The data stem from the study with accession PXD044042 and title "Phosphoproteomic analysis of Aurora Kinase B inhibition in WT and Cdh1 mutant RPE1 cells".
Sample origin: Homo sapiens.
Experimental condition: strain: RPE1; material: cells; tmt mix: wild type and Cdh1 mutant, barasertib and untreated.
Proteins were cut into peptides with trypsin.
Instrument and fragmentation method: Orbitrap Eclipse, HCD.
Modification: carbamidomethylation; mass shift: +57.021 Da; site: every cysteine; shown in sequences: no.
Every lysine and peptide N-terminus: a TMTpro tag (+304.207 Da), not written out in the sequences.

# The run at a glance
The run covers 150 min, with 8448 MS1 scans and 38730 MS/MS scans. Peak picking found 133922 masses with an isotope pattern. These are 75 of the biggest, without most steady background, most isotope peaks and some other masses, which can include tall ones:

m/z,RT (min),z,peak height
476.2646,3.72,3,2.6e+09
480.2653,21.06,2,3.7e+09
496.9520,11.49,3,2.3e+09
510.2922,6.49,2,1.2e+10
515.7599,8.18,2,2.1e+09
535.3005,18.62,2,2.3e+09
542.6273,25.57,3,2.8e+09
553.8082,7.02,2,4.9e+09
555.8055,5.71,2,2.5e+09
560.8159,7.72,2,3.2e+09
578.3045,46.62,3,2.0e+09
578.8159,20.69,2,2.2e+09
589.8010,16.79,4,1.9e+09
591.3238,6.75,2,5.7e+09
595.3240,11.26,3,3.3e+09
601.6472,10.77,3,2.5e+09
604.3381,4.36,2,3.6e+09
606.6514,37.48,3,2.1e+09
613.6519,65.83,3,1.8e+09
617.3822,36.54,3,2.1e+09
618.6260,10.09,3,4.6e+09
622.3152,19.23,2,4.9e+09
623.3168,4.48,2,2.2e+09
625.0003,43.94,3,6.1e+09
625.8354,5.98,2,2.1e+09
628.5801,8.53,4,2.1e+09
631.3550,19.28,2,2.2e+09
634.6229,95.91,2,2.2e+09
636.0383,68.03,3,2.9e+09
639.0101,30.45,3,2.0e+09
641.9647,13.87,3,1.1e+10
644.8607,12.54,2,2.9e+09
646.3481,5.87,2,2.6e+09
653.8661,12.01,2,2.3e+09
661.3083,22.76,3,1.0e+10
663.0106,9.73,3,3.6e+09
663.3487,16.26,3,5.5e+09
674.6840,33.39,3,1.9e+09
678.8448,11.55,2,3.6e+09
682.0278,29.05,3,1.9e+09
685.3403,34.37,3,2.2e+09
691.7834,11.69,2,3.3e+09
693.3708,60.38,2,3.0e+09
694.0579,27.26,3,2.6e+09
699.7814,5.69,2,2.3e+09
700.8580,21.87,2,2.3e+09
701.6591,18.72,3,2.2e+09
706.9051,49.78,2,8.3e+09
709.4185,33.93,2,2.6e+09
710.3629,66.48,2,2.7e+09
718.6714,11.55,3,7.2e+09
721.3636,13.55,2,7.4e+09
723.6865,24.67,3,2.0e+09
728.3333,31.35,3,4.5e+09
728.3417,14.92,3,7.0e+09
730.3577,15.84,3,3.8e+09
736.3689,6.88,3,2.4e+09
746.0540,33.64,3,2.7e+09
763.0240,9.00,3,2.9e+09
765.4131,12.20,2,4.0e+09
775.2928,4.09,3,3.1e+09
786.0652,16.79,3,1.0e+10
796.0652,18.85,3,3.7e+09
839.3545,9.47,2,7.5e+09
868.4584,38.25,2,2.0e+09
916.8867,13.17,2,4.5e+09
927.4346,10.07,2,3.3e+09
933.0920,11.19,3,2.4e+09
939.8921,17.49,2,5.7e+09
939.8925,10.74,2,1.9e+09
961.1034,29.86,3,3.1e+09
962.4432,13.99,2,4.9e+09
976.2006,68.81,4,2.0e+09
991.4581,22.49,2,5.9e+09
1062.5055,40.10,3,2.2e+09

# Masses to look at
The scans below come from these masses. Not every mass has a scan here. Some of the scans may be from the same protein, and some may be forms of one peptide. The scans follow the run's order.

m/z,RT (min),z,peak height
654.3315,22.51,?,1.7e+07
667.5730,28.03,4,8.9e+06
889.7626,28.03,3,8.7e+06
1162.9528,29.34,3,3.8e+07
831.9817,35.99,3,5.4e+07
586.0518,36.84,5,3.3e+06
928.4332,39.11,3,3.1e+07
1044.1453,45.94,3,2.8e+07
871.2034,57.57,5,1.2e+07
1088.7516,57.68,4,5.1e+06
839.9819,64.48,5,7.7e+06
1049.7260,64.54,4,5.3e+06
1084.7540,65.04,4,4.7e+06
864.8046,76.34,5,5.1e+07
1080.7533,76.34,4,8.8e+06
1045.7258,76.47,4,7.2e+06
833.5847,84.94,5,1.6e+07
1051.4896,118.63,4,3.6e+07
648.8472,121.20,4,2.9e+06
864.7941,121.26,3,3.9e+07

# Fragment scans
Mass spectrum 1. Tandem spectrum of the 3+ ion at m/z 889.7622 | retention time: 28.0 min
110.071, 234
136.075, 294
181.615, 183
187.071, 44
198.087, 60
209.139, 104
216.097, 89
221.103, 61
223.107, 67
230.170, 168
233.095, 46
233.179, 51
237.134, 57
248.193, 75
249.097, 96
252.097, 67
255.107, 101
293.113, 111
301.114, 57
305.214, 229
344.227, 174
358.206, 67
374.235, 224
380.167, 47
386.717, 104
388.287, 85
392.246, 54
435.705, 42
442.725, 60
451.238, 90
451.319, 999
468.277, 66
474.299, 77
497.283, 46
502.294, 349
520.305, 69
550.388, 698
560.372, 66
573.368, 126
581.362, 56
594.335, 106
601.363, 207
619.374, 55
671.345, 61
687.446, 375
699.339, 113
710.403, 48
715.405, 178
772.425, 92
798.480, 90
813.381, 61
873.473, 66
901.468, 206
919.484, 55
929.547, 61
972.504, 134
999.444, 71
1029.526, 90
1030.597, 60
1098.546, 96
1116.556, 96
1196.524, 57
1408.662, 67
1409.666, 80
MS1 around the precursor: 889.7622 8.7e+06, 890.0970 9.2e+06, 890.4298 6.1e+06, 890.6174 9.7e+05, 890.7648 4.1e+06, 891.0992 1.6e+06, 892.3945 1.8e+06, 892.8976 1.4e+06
Candidates, best first: {"S[Phospho]QVNGEAGSYEMTNQHVK": "high, 99%"}
Protein: CTD small phosphatase-like protein 2 (CTDSPL2, Q05D32)
Fragment annotation:
- 110.071: imm H
- 136.075: imm Y
- 187.071: int. GE
- 198.087: int. TN-H2O
- 209.139: int. HV-CO
- 216.097: int. TN
- 233.095: int. MT
- 237.134: int. HV
- 293.113: int. YE
- 301.114: int. NGE
- 305.214: whole tag
- 344.227: y3^2+
- 380.167: int. NQH
- 451.319: y1
- 502.294: b2-H3PO4
- 550.388: y2
- 601.363: b3-H3PO4
- 671.345: a3
- 687.446: y3
- 699.339: b3
- 715.405: b4-H3PO4
- 772.425: b5-H3PO4
- 798.480: y4-NH3
- 813.381: b4
- 901.468: b6-H3PO4
- 929.547: y5
- 972.504: b7-H3PO4
- 999.444: b6
- 1029.526: b8-H3PO4
- 1030.597: y6
- 1116.556: b9-H3PO4
- 1196.524: b9-H2O
- 1408.662: b11-H3PO4
- 1409.666: b11-H3PO4 M+1

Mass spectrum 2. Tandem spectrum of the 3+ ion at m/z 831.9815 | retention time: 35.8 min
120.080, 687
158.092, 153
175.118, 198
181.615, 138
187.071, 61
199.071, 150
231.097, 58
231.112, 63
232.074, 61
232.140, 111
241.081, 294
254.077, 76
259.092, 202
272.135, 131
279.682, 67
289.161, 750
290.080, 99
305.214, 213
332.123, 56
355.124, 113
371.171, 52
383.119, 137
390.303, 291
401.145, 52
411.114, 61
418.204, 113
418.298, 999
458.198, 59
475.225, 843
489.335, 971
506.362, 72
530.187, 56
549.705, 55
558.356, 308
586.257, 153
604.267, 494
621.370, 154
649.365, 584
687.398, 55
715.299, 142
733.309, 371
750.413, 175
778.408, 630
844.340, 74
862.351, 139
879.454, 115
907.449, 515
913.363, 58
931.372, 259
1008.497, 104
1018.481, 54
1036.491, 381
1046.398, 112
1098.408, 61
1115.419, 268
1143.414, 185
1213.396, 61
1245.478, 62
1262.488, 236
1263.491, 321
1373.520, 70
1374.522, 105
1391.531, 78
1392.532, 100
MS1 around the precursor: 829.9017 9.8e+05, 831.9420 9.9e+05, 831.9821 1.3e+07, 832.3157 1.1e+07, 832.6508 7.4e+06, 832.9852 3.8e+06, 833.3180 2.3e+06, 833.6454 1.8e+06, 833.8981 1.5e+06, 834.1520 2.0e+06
Candidates, best first: {"IACEEEFS[Phospho]DS[Phospho]EEEGEGGR": "high, 99%"}
Protein: Histone deacetylase 1 (HDAC1, Q13547)
Fragment annotation:
- 120.080: imm F
- 158.092: y1-NH3
- 175.118: y1
- 187.071: int. EG
- 231.097: int. EE-CO
- 232.074: int. AC
- 232.140: y2
- 241.081: int. EE-H2O
- 259.092: int. EE
- 272.135: y3-NH3
- 289.161: y3
- 290.080: int. CE
- 305.214: whole tag
- 390.303: a1
- 418.204: y4
- 418.298: b1
- 458.198: y5-NH3
- 475.225: y5
- 489.335: b2
- 586.257: y6-H2O
- 604.267: y6
- 621.370: a3
- 649.365: b3
- 715.299: y7-H2O
- 733.309: y7
- 750.413: a4
- 778.408: b4
- 844.340: y8-H2O
- 862.351: y8
- 879.454: a5
- 907.449: b5
- 931.372: y9-H3PO4
- 1008.497: a6
- 1018.481: b6-H2O
- 1036.491: b6
- 1046.398: y10-H3PO4
- 1213.396: y11-H3PO4

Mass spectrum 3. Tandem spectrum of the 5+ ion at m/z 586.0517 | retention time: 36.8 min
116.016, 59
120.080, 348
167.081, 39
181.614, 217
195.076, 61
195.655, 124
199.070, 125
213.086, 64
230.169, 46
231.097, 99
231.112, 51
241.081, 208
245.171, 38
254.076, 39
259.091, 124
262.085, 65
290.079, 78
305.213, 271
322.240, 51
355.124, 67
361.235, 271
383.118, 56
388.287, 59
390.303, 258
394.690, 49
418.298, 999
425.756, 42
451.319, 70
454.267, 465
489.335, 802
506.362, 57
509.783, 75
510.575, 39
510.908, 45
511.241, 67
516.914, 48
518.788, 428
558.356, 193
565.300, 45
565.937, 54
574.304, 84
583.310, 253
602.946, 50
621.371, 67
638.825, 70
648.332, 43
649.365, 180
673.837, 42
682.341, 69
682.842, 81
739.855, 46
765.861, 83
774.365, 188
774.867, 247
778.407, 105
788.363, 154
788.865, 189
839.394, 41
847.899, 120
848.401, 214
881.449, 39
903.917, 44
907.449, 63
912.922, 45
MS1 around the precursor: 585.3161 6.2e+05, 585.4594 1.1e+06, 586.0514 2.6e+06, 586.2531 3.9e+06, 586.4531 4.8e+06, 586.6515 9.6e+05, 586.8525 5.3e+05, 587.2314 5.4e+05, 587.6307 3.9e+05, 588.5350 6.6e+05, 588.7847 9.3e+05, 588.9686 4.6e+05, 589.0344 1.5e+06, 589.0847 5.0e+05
Compared with scan 2, the neutral mass is about 432.30 Da heavier. The peaks in common include that scan's b1, b2, b3, b4 and b5.
Candidates, best first: {"IACEEEFS[Phospho]DS[Phospho]EEEGEGGRK": "high, 99%"}
Protein: Histone deacetylase 1 (HDAC1, Q13547)
Fragment annotation:
- 120.080: imm F
- 231.097: int. EE-CO
- 241.081: int. EE-H2O
- 259.091: int. EE
- 262.085: int. CE-CO
- 290.079: int. CE
- 305.213: whole tag
- 361.235: y4^2+
- 390.303: a1
- 418.298: b1
- 425.756: y5^2+
- 451.319: y1
- 454.267: y6^2+
- 489.335: b2
- 509.783: y7-H2O^2+
- 518.788: y7^2+
- 574.304: y8-H2O^2+
- 583.310: y8^2+
- 621.371: a3
- 638.825: y9-H2O^2+
- 649.365: b3
- 682.341: y10-H3PO4^2+
- 682.842: y10-H3PO4^2+ M+1
- 739.855: y11-H3PO4^2+
- 778.407: b4
- 907.449: b5

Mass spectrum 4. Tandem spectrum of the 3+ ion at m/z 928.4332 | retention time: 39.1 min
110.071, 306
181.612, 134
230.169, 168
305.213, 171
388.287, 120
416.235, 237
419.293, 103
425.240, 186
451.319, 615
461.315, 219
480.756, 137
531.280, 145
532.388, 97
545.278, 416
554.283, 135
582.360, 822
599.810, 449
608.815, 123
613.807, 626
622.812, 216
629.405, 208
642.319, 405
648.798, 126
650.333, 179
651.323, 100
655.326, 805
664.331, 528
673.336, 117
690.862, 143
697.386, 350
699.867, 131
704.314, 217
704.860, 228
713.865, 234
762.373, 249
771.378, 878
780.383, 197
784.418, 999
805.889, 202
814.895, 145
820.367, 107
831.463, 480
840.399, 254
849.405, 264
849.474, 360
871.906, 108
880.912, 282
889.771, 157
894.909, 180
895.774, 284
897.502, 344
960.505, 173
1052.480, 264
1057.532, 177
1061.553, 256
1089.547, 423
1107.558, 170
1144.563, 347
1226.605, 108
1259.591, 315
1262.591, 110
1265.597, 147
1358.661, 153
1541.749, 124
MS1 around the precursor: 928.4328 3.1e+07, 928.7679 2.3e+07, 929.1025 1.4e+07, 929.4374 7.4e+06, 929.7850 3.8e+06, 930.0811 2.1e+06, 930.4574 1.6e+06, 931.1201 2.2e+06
Candidates, best first: {"RVS[Phospho]SDEEHTVDSCISDMK": "low, 50%", "RVSS[Phospho]DEEHTVDSCISDMK": "very low, 30%", "RVSSDEEHT[Phospho]VDSCISDMK": "very low, 20%"}
Protein: Ubiquitin carboxyl-terminal hydrolase 34 (USP34, Q70CQ2)
Fragment annotation under the best match:
- 110.071: imm H
- 305.213: whole tag
- 416.235: b5-H3PO4^2+
- 451.319: y1
- 461.315: b1
- 480.756: b6-H3PO4^2+
- 532.388: a2
- 545.278: b7-H3PO4^2+
- 582.360: y2
- 613.807: b8-H3PO4^2+
- 629.405: b3-H3PO4
- 664.331: b9-H3PO4^2+
- 697.386: y3
- 704.314: b9-H2O^2+
- 713.865: b10-H3PO4^2+
- 771.378: b11-H3PO4^2+
- 784.418: y4
- 814.895: b12-H3PO4^2+
- 820.367: b11^2+
- 831.463: b5-H3PO4
- 894.909: b13-H3PO4^2+
- 895.774: prec-H3PO4^3+
- 897.502: y5
- 960.505: b6-H3PO4
- 1052.480: b16-H3PO4^2+
- 1057.532: y6
- 1089.547: b7-H3PO4
- 1144.563: y7
- 1226.605: b8-H3PO4
- 1259.591: y8
- 1358.661: y9
- 1541.749: b11-H3PO4

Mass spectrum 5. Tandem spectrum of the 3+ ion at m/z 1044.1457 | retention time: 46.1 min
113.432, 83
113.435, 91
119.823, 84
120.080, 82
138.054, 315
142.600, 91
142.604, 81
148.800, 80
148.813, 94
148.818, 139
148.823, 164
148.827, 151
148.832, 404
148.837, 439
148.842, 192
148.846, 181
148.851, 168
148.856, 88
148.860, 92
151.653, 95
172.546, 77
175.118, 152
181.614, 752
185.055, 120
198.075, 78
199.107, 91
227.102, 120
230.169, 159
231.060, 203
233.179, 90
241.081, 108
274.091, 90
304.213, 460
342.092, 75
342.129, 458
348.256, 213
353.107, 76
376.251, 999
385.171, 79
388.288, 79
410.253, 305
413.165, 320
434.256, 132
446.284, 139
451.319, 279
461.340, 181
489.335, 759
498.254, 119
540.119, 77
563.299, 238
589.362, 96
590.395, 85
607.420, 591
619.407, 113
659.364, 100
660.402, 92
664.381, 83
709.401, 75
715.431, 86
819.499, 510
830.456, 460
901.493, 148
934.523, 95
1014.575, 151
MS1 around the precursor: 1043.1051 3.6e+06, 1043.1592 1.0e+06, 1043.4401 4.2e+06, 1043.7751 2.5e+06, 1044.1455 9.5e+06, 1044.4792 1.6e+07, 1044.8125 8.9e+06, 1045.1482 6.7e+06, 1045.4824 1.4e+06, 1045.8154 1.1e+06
Candidates, best first: {"AIPEDAIPEES[Phospho]GDEDEDDPDKR": "fairly high, 90%"}
Protein: Histone deacetylase 1 (HDAC1, Q13547)
Fragment annotation:
- 175.118: y1
- 199.107: int. PE-CO
- 227.102: int. PE
- 231.060: int. DD
- 304.213: y2^2+
- 342.129: int. PED
- 348.256: a1
- 376.251: b1
- 410.253: y4^2+
- 413.165: int. PEDA
- 461.340: a2
- 489.335: b2
- 590.395: y2-NH3
- 607.420: y2
- 715.431: b4
- 819.499: y4
- 830.456: b5
- 901.493: b6
- 934.523: y5
- 1014.575: b7

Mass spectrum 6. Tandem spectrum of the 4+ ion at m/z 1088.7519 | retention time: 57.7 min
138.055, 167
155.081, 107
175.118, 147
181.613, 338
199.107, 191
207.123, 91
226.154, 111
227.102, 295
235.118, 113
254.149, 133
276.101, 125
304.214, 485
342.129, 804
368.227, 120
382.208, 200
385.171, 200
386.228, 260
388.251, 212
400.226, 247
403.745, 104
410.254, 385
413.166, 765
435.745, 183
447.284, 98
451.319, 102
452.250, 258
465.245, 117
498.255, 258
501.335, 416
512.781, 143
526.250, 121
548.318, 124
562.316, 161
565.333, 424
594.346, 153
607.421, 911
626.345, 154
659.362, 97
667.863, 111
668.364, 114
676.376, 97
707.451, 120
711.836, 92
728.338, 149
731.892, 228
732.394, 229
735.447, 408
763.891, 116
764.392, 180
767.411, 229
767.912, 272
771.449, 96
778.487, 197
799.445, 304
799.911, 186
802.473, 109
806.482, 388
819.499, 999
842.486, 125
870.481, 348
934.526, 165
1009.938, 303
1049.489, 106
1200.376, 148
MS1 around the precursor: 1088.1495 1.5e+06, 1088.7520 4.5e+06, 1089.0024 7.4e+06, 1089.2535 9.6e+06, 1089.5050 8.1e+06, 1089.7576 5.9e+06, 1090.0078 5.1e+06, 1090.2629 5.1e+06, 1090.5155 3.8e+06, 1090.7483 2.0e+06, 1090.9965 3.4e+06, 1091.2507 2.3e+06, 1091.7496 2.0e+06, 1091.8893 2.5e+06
Relative to scan 5, the neutral mass is about 1221.56 Da heavier. Shared peaks include that scan's y1, y2, y2^2+, y4, y4^2+ and y5.
Candidates, best first: {"M[Oxidation]LPHAPGVQM[Oxidation]QAIPEDAIPEES[Phospho]GDEDEDDPDKR": "fairly high, 90%"}
Protein: Histone deacetylase 1 (HDAC1, Q13547)
Fragment annotation:
- 175.118: y1
- 254.149: int. PGV
- 304.214: y2^2+
- 342.129: int. PED
- 382.208: int. PGVQ
- 400.226: b4^2+
- 410.254: y4^2+
- 413.166: int. PEDA
- 435.745: b5^2+
- 452.250: b1
- 501.335: b2-CH4SO
- 512.781: b7^2+
- 526.250: int. PEDAI
- 562.316: b8^2+
- 565.333: b2
- 607.421: y2
- 626.345: b9^2+
- 711.836: y9^2+
- 735.447: b4-CH4SO
- 763.891: b11^2+
- 764.392: b11^2+ M+1
- 771.449: a4
- 799.445: b4
- 802.473: y4-NH3
- 806.482: b5-CH4SO
- 819.499: y4
- 842.486: a5
- 870.481: b5
- 934.526: y5
- 1009.938: y15-H3PO4^2+

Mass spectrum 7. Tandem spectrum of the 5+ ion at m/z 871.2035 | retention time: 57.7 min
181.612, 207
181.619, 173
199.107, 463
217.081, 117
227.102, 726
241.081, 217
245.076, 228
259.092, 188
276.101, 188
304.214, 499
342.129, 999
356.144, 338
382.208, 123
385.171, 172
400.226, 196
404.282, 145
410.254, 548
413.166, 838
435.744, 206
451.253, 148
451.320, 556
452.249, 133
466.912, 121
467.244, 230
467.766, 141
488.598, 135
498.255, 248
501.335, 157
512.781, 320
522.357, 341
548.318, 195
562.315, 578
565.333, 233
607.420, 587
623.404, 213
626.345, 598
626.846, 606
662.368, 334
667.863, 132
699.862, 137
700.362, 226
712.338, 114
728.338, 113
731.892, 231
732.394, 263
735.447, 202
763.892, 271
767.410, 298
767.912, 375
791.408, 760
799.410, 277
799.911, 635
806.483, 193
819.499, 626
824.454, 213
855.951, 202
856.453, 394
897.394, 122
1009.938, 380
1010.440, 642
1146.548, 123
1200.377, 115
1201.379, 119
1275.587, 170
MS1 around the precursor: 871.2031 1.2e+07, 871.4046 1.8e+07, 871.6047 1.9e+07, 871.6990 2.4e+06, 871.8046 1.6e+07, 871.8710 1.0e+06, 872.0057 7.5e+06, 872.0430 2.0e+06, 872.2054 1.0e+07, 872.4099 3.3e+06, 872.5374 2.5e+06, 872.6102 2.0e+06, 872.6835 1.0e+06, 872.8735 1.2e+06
Same neutral mass as scan 6, at another charge and at about the same time. Shared peaks include scan 6's b7^2+, b8^2+, b9^2+, b11^2+, y2, y2^2+, y4 and y4^2+.
Candidates, best first: {"M[Oxidation]LPHAPGVQM[Oxidation]QAIPEDAIPEES[Phospho]GDEDEDDPDKR": "fairly high, 90%"}
Protein: Histone deacetylase 1 (HDAC1, Q13547)
Fragment annotation:
- 304.214: y2^2+
- 342.129: int. PED
- 356.144: int. PEE
- 382.208: int. PGVQ
- 400.226: b4^2+
- 410.254: y4^2+
- 413.166: int. PEDA
- 435.744: b5^2+
- 452.249: b1
- 467.766: y5^2+
- 501.335: b2-CH4SO
- 512.781: b7^2+
- 562.315: b8^2+
- 565.333: b2
- 607.420: y2
- 626.345: b9^2+
- 626.846: b9^2+ M+1
- 699.862: b10^2+
- 700.362: b10^2+ M+1
- 735.447: b4-CH4SO
- 763.892: b11^2+
- 799.410: b12^2+
- 806.483: b5-CH4SO
- 819.499: y4
- 855.951: b13^2+
- 856.453: b13^2+ M+1
- 1009.938: y15-H3PO4^2+
- 1010.440: y15-H3PO4^2+ M+1

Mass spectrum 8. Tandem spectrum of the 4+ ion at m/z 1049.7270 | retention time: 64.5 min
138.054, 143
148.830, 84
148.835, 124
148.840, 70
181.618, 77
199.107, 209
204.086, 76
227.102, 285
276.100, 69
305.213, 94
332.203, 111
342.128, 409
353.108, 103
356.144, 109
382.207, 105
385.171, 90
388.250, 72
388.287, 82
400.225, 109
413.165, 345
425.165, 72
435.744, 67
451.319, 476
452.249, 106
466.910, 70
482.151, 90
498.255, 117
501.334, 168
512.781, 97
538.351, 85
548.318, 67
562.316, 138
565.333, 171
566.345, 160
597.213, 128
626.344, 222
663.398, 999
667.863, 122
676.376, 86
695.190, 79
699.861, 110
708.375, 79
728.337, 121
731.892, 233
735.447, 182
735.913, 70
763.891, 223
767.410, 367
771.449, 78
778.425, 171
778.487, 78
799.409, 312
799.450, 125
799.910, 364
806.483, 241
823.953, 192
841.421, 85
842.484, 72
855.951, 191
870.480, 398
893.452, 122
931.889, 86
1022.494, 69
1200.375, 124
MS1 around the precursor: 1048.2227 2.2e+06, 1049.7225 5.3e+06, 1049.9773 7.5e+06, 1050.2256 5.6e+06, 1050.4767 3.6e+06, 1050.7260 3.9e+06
Relative to scan 6, the neutral mass is about 156.10 Da lighter. Recurring here: that scan's b4, b4^2+, b5, b5^2+, b7^2+, b8^2+, b9^2+ and b11^2+. Moved by the same mass, divided by the ion's charge: that scan's y2 to 451.319 (y1 here), y4 to 663.398 (y3 here), y4^2+ to 332.203 (y3^2+ here), y5 to 778.425 (y4 here).
Candidates, best first: {"M[Oxidation]LPHAPGVQM[Oxidation]QAIPEDAIPEES[Phospho]GDEDEDDPDK": "high, 99%"}
Protein: Histone deacetylase 1 (HDAC1, Q13547)
Fragment annotation:
- 199.107: int. PE-CO
- 227.102: int. PE
- 276.100: int. QM[Oxidation]
- 305.213: whole tag
- 332.203: y3^2+
- 342.128: int. PED
- 356.144: int. PEE
- 382.207: int. PGVQ
- 400.225: b4^2+
- 413.165: int. PEDA
- 435.744: b5^2+
- 451.319: y1
- 452.249: b1
- 501.334: b2-CH4SO
- 512.781: b7^2+
- 562.316: b8^2+
- 565.333: b2
- 566.345: y2
- 626.344: b9^2+
- 663.398: y3
- 695.190: int. PEES[Phospho]GD
- 699.861: b10^2+
- 735.447: b4-CH4SO
- 763.891: b11^2+
- 771.449: a4
- 778.425: y4
- 799.409: b12^2+
- 799.450: b4
- 799.910: b12^2+ M+1
- 806.483: b5-CH4SO
- 842.484: a5
- 855.951: b13^2+
- 870.480: b5
- 893.452: y5
- 931.889: y14-H3PO4^2+
- 1022.494: y6

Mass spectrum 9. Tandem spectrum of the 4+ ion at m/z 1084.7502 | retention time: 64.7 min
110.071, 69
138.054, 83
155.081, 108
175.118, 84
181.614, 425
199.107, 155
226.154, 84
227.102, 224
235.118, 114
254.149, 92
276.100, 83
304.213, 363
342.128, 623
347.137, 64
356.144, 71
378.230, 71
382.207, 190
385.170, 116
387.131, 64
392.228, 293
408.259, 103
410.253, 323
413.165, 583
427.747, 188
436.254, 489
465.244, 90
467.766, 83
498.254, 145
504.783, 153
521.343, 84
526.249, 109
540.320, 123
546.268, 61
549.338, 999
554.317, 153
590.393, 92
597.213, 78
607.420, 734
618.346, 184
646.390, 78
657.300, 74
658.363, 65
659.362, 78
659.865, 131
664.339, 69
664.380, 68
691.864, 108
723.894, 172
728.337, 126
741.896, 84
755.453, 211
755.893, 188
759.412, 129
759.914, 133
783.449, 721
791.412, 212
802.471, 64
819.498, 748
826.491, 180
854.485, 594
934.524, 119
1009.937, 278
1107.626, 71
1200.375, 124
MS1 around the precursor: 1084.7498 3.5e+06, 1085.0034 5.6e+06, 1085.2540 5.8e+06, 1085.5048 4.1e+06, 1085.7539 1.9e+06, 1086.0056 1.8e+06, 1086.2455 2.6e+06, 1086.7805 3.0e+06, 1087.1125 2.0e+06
Compared with scan 6, this peptide measures about 16.01 Da lighter. Recurring here: scan 6's y1, y2, y2^2+, y4, y4^2+ and y5. Shifted by that mass, divided by the ion's charge: that scan's b1 to 436.254, b2 to 549.338, b4 to 783.449, b4^2+ to 392.228, b5 to 854.485.
Candidates, best first: {"MLPHAPGVQM[Oxidation]QAIPEDAIPEES[Phospho]GDEDEDDPDKR": "high, 99%"}
Protein: Histone deacetylase 1 (HDAC1, Q13547)
Fragment annotation:
- 110.071: imm H
- 155.081: int. PG
- 175.118: y1
- 199.107: int. PE-CO
- 227.102: int. PE
- 235.118: int. PH
- 254.149: int. PGV
- 276.100: int. QM[Oxidation]
- 304.213: y2^2+
- 342.128: int. PED
- 347.137: int. M[Oxidation]QA
- 356.144: int. PEE
- 382.207: int. PGVQ
- 392.228: b4^2+
- 408.259: a1
- 410.253: y4^2+
- 413.165: int. PEDA
- 427.747: b5^2+
- 436.254: b1
- 467.766: y5^2+
- 504.783: b7^2+
- 521.343: a2
- 526.249: int. PEDAI
- 549.338: b2
- 554.317: b8^2+
- 590.393: y2-NH3
- 607.420: y2
- 618.346: b9^2+
- 646.390: b3
- 657.300: int. PGVQM[Oxidation]Q
- 691.864: b10^2+
- 755.453: a4
- 755.893: b11^2+
- 783.449: b4
- 791.412: b12^2+
- 802.471: y4-NH3
- 819.498: y4
- 826.491: a5
- 854.485: b5
- 934.524: y5
- 1009.937: y15-H3PO4^2+
- 1107.626: b8

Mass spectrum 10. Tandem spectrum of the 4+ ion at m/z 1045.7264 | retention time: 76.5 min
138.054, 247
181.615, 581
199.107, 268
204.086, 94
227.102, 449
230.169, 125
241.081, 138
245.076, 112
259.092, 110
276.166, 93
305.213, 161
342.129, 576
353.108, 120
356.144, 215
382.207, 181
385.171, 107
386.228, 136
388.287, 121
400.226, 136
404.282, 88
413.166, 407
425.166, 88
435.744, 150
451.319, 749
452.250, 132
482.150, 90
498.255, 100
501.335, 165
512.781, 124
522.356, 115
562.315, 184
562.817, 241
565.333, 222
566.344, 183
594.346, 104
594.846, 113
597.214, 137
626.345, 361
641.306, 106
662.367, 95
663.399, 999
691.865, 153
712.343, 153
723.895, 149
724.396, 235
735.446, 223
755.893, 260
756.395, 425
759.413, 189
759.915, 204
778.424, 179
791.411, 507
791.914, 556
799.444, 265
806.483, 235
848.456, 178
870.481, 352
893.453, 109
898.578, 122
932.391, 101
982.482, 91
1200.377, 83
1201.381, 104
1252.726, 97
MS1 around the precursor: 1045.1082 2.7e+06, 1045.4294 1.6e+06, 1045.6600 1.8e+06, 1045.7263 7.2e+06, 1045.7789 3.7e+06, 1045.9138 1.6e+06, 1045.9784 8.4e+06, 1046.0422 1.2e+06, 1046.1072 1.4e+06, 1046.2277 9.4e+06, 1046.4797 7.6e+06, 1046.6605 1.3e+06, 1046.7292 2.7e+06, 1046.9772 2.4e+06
Against scan 8, this peptide measures about 16.00 Da lighter. The peaks in common include scan 8's b7^2+, b8^2+, b9^2+, y1, y2, y3, y4 and y5. Moved by the same mass, divided by the ion's charge: scan 8's b10^2+ to 691.865, b11^2+ to 755.893, b12^2+ to 791.411.
Candidates, best first: {"M[Oxidation]LPHAPGVQMQAIPEDAIPEES[Phospho]GDEDEDDPDK": "fairly high, 90%"}
Protein: Histone deacetylase 1 (HDAC1, Q13547)
Fragment annotation:
- 305.213: whole tag
- 342.129: int. PED
- 356.144: int. PEE
- 382.207: int. PGVQ
- 400.226: b4^2+
- 413.166: int. PEDA
- 435.744: b5^2+
- 451.319: y1
- 452.250: b1
- 501.335: b2-CH4SO
- 512.781: b7^2+
- 562.315: b8^2+
- 562.817: b8^2+ M+1
- 565.333: b2
- 566.344: y2
- 626.345: b9^2+
- 641.306: int. PGVQMQ
- 663.399: y3
- 691.865: b10^2+
- 735.446: b4-CH4SO
- 755.893: b11^2+
- 756.395: b11^2+ M+1
- 778.424: y4
- 791.411: b12^2+
- 791.914: b12^2+ M+1
- 799.444: b4
- 806.483: b5-CH4SO
- 870.481: b5
- 893.453: y5

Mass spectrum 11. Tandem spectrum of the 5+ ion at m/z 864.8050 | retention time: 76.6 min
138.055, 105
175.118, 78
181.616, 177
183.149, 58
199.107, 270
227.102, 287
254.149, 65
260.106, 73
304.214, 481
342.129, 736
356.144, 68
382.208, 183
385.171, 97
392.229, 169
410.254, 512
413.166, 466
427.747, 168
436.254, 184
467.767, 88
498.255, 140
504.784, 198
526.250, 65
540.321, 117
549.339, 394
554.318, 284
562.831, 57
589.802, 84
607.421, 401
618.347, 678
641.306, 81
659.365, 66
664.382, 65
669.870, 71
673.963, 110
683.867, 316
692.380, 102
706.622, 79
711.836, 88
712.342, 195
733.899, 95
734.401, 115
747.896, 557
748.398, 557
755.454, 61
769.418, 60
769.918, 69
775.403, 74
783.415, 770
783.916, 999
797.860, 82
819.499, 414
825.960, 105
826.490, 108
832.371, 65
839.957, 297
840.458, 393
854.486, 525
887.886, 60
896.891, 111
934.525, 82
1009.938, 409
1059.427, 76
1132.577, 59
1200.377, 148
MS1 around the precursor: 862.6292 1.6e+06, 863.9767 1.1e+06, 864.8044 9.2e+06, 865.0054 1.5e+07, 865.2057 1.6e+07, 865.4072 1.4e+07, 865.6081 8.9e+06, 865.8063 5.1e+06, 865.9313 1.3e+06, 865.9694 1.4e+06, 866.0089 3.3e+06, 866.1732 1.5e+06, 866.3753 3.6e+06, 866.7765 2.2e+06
Compared with scan 9, the neutral mass is about 15.98 Da lighter. Shared peaks include that scan's b9^2+, y1, y2, y2^2+, y4, y4^2+, y5 and y5^2+. Moved by the same mass, divided by the ion's charge: scan 9's b10^2+ to 683.867, b11^2+ to 747.896, b12^2+ to 783.415.
Candidates, best first: {"MLPHAPGVQMQAIPEDAIPEES[Phospho]GDEDEDDPDKR": "high, 99%"}
Protein: Histone deacetylase 1 (HDAC1, Q13547)
Fragment annotation:
- 175.118: y1
- 199.107: int. PE-CO
- 227.102: int. PE
- 254.149: int. PGV
- 260.106: int. QM
- 304.214: y2^2+
- 342.129: int. PED
- 356.144: int. PEE
- 382.208: int. PGVQ
- 392.229: b4^2+
- 410.254: y4^2+
- 413.166: int. PEDA
- 427.747: b5^2+
- 436.254: b1
- 467.767: y5^2+
- 504.784: b7^2+
- 526.250: int. PEDAI
- 549.339: b2
- 554.318: b8^2+
- 589.802: y7^2+
- 607.421: y2
- 618.347: b9^2+
- 641.306: int. PGVQMQ
- 683.867: b10^2+
- 711.836: y9^2+
- 747.896: b11^2+
- 748.398: b11^2+ M+1
- 783.415: b12^2+
- 783.916: b12^2+ M+1
- 797.860: y11^2+
- 819.499: y4
- 826.490: a5
- 832.371: y12-H3PO4^2+
- 839.957: b13^2+
- 840.458: b13^2+ M+1
- 854.486: b5
- 896.891: y13-H3PO4^2+
- 934.525: y5
- 1009.938: y15-H3PO4^2+

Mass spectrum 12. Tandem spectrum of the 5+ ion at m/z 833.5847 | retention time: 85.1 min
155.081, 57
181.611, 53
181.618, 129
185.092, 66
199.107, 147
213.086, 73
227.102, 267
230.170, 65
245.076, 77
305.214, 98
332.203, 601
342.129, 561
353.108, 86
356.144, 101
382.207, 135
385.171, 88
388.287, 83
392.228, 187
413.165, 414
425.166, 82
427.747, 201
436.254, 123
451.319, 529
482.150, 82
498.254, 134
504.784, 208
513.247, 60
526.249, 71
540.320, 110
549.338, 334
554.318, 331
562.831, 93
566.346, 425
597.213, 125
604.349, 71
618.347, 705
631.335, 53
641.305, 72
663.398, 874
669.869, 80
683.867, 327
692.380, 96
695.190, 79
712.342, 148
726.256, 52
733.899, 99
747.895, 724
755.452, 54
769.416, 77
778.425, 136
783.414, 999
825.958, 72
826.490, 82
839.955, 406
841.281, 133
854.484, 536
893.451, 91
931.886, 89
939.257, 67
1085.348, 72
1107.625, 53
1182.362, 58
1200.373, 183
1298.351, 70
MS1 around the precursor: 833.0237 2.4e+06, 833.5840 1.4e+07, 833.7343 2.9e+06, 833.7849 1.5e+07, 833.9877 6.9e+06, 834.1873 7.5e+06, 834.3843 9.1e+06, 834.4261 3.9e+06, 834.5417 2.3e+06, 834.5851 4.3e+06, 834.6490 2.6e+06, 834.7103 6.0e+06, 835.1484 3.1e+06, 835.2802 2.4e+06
Compared with scan 10, this peptide measures about 15.99 Da lighter. Shared peaks include scan 10's y1, y2, y3, y4 and y5. Moved by the same mass, divided by the ion's charge: scan 10's b1 to 436.254, b2 to 549.338, b4^2+ to 392.228, b5 to 854.484, b5^2+ to 427.747.
Candidates, best first: {"MLPHAPGVQMQAIPEDAIPEES[Phospho]GDEDEDDPDK": "high, 99%"}
Protein: Histone deacetylase 1 (HDAC1, Q13547)
Fragment annotation:
- 155.081: int. PG
- 185.092: int. DP-CO
- 199.107: int. PE-CO
- 213.086: int. DP
- 227.102: int. PE
- 245.076: int. ED
- 305.214: whole tag
- 332.203: y3^2+
- 342.129: int. PED
- 356.144: int. PEE
- 382.207: int. PGVQ
- 392.228: b4^2+
- 413.165: int. PEDA
- 427.747: b5^2+
- 436.254: b1
- 451.319: y1
- 504.784: b7^2+
- 513.247: int. PGVQM
- 526.249: int. PEDAI
- 549.338: b2
- 554.318: b8^2+
- 566.346: y2
- 618.347: b9^2+
- 641.305: int. PGVQMQ
- 663.398: y3
- 683.867: b10^2+
- 695.190: int. PEES[Phospho]GD
- 747.895: b11^2+
- 778.425: y4
- 783.414: b12^2+
- 826.490: a5
- 839.955: b13^2+
- 854.484: b5
- 893.451: y5
- 931.886: y14-H3PO4^2+
- 1107.625: b8

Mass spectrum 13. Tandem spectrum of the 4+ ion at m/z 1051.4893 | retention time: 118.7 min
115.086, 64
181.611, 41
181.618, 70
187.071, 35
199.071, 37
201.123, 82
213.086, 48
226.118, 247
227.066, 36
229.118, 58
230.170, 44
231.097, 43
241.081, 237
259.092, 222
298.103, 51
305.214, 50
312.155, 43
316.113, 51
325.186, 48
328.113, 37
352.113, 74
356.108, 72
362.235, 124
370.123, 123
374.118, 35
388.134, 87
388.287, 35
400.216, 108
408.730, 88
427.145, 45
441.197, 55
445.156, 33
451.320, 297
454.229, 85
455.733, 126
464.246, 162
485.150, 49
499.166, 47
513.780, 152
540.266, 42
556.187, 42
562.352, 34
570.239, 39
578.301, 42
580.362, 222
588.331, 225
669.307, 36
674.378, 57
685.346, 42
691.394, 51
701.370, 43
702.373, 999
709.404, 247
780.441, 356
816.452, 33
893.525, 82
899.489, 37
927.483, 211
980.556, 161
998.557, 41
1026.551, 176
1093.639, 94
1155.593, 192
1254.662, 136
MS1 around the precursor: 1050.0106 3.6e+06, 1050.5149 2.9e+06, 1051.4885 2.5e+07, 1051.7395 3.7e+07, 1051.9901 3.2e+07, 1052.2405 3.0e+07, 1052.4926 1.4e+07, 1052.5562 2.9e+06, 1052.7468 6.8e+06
Candidates, best first: {"GPENPQVEVLS[Phospho]EEEGEEEEEEEDILSLAEEK": "fairly high, 90%"}
Protein: Ubiquitin carboxyl-terminal hydrolase 34 (USP34, Q70CQ2)
Fragment annotation:
- 187.071: int. EG
- 201.123: int. LS
- 226.118: int. PQ
- 229.118: int. VE
- 231.097: int. EE-CO
- 241.081: int. EE-H2O
- 259.092: int. EE
- 298.103: int. EEG-H2O
- 305.214: whole tag
- 316.113: int. EEG
- 325.186: int. PQV
- 356.108: int. EED-H2O
- 362.235: b1
- 370.123: int. EEE-H2O
- 374.118: int. EED
- 388.134: int. EEE
- 445.156: int. EEEG
- 451.320: y1
- 454.229: int. PQVE
- 562.352: y2-H2O
- 580.362: y2
- 588.331: b3
- 674.378: a4
- 685.346: b4-NH3
- 691.394: y3-H2O
- 702.373: b4
- 709.404: y3
- 780.441: y4
- 893.525: y5
- 899.489: a6
- 927.483: b6
- 980.556: y6
- 998.557: a7
- 1026.551: b7
- 1093.639: y7
- 1155.593: b8
- 1254.662: b9

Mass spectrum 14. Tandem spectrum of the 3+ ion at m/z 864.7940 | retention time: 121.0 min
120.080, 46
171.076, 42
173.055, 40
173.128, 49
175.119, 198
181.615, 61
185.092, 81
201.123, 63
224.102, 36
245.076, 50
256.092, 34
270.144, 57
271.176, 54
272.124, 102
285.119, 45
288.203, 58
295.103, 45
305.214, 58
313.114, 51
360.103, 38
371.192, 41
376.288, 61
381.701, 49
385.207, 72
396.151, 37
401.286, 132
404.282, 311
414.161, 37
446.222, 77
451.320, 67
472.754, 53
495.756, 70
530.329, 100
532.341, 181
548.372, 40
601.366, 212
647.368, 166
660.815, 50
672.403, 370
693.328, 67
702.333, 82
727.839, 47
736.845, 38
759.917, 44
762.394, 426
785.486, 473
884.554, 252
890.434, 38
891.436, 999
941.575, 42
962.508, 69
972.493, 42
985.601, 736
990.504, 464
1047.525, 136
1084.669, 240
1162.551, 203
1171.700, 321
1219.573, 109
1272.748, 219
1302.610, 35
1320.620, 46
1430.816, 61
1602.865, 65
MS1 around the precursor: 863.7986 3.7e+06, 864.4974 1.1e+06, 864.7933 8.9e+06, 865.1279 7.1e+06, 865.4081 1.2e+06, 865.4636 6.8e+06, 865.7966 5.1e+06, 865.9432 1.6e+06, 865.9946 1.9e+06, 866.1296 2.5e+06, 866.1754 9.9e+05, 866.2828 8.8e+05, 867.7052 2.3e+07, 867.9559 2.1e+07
Candidates, best first: {"VQDDEVGDGTTSVTVLAAELLR": "high, 99%"}
Protein: T-complex protein 1 subunit beta (CCT2, P78371)
Fragment annotation:
- 173.055: int. GD
- 173.128: int. VT-CO
- 175.119: y1
- 201.123: int. VT
- 245.076: int. DE
- 271.176: y2-NH3
- 272.124: int. VGD
- 288.203: y2
- 305.214: whole tag
- 360.103: int. DDE
- 376.288: a1
- 385.207: int. LAAE
- 401.286: y3
- 404.282: b1
- 530.329: y4
- 532.341: b2
- 601.366: y5
- 647.368: b3
- 672.403: y6
- 762.394: b4
- 785.486: y7
- 884.554: y8
- 891.436: b5
- 962.508: a6
- 972.493: b6-H2O
- 985.601: y9
- 990.504: b6
- 1047.525: b7
- 1084.669: y10
- 1162.551: b8
- 1171.700: y11
- 1219.573: b9
- 1272.748: y12
- 1302.610: b10-H2O
- 1320.620: b10
- 1430.816: y14
- 1602.865: y16

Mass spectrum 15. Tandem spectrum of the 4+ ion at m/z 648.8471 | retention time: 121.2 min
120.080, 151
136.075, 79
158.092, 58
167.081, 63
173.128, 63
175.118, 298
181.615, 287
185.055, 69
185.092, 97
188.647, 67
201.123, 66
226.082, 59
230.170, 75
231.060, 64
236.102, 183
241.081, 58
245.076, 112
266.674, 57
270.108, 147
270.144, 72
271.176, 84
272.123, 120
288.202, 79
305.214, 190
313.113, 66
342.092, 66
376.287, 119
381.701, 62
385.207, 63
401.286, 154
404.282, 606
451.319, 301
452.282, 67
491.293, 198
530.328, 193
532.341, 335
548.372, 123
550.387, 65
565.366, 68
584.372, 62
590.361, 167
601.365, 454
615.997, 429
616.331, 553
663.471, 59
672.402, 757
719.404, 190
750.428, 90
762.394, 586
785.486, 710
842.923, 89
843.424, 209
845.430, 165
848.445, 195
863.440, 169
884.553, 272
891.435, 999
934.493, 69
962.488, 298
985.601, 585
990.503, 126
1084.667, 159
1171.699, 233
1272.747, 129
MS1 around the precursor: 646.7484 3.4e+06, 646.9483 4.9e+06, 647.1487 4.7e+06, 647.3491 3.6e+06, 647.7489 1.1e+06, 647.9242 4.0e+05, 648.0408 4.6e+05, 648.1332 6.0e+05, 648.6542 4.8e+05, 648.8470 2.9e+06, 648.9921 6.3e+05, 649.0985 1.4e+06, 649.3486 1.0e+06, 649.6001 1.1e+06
Same neutral mass as scan 14, at another charge and at about the same time. Shared peaks include scan 14's y5, y6, y7, y8, y9, y10, y11 and y12.
Candidates, best first: {"VQDDEVGDGTTSVTVLAAELLR": "high, 99%"}
Protein: T-complex protein 1 subunit beta (CCT2, P78371)
Fragment annotation:
- 158.092: y1-NH3
- 173.128: int. VT-CO
- 175.118: y1
- 201.123: int. VT
- 231.060: int. DD
- 245.076: int. DE
- 271.176: y2-NH3
- 272.123: int. VGD
- 288.202: y2
- 305.214: whole tag
- 376.287: a1
- 385.207: int. LAAE
- 401.286: y3
- 404.282: b1
- 530.328: y4
- 532.341: b2
- 601.365: y5
- 672.402: y6
- 762.394: b4
- 785.486: y7
- 863.440: a5
- 884.553: y8
- 891.435: b5
- 985.601: y9
- 990.503: b6
- 1084.667: y10
- 1171.699: y11
- 1272.747: y12

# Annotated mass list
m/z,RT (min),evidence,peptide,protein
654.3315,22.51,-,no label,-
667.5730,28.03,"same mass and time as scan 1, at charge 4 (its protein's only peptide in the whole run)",S[Phospho]QVNGEAGSYEMTNQHVK,CTDSPL2 (rests on one peptide)
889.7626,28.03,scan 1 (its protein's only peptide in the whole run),S[Phospho]QVNGEAGSYEMTNQHVK,CTDSPL2 (rests on one peptide)
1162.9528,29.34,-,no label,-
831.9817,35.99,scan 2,IACEEEFS[Phospho]DS[Phospho]EEEGEGGR,HDAC1
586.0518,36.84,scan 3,IACEEEFS[Phospho]DS[Phospho]EEEGEGGRK,HDAC1
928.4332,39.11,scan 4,RVS[Phospho]SDEEHTVDSCISDMK (site uncertain),USP34
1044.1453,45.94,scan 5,AIPEDAIPEES[Phospho]GDEDEDDPDKR,HDAC1
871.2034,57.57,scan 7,M[Oxidation]LPHAPGVQM[Oxidation]QAIPEDAIPEES[Phospho]GDEDEDDPDKR,HDAC1
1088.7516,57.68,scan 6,M[Oxidation]LPHAPGVQM[Oxidation]QAIPEDAIPEES[Phospho]GDEDEDDPDKR,HDAC1
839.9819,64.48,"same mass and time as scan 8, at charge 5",M[Oxidation]LPHAPGVQM[Oxidation]QAIPEDAIPEES[Phospho]GDEDEDDPDK,HDAC1
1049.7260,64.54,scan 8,M[Oxidation]LPHAPGVQM[Oxidation]QAIPEDAIPEES[Phospho]GDEDEDDPDK,HDAC1
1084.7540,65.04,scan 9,MLPHAPGVQM[Oxidation]QAIPEDAIPEES[Phospho]GDEDEDDPDKR,HDAC1
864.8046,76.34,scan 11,MLPHAPGVQMQAIPEDAIPEES[Phospho]GDEDEDDPDKR,HDAC1
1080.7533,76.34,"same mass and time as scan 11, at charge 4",MLPHAPGVQMQAIPEDAIPEES[Phospho]GDEDEDDPDKR,HDAC1
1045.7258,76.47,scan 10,M[Oxidation]LPHAPGVQMQAIPEDAIPEES[Phospho]GDEDEDDPDK,HDAC1
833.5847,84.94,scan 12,MLPHAPGVQMQAIPEDAIPEES[Phospho]GDEDEDDPDK,HDAC1
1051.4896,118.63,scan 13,GPENPQVEVLS[Phospho]EEEGEEEEEEEDILSLAEEK,USP34
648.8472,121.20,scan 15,VQDDEVGDGTTSVTVLAAELLR,CCT2
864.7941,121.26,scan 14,VQDDEVGDGTTSVTVLAAELLR,CCT2

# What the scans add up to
- Scans 2, 3, 5, 6, 7, 8, 9, 10, 11 and 12: 5 peptides of Histone deacetylase 1 (HDAC1, Q13547). These scans cover residues 372-404 and 414-432 of its 482 residues.
- Scans 4 and 13: 2 peptides of Ubiquitin carboxyl-terminal hydrolase 34 (USP34, Q70CQ2). These scans cover residues 2478-2508 and 3356-3373 of its 3546 residues.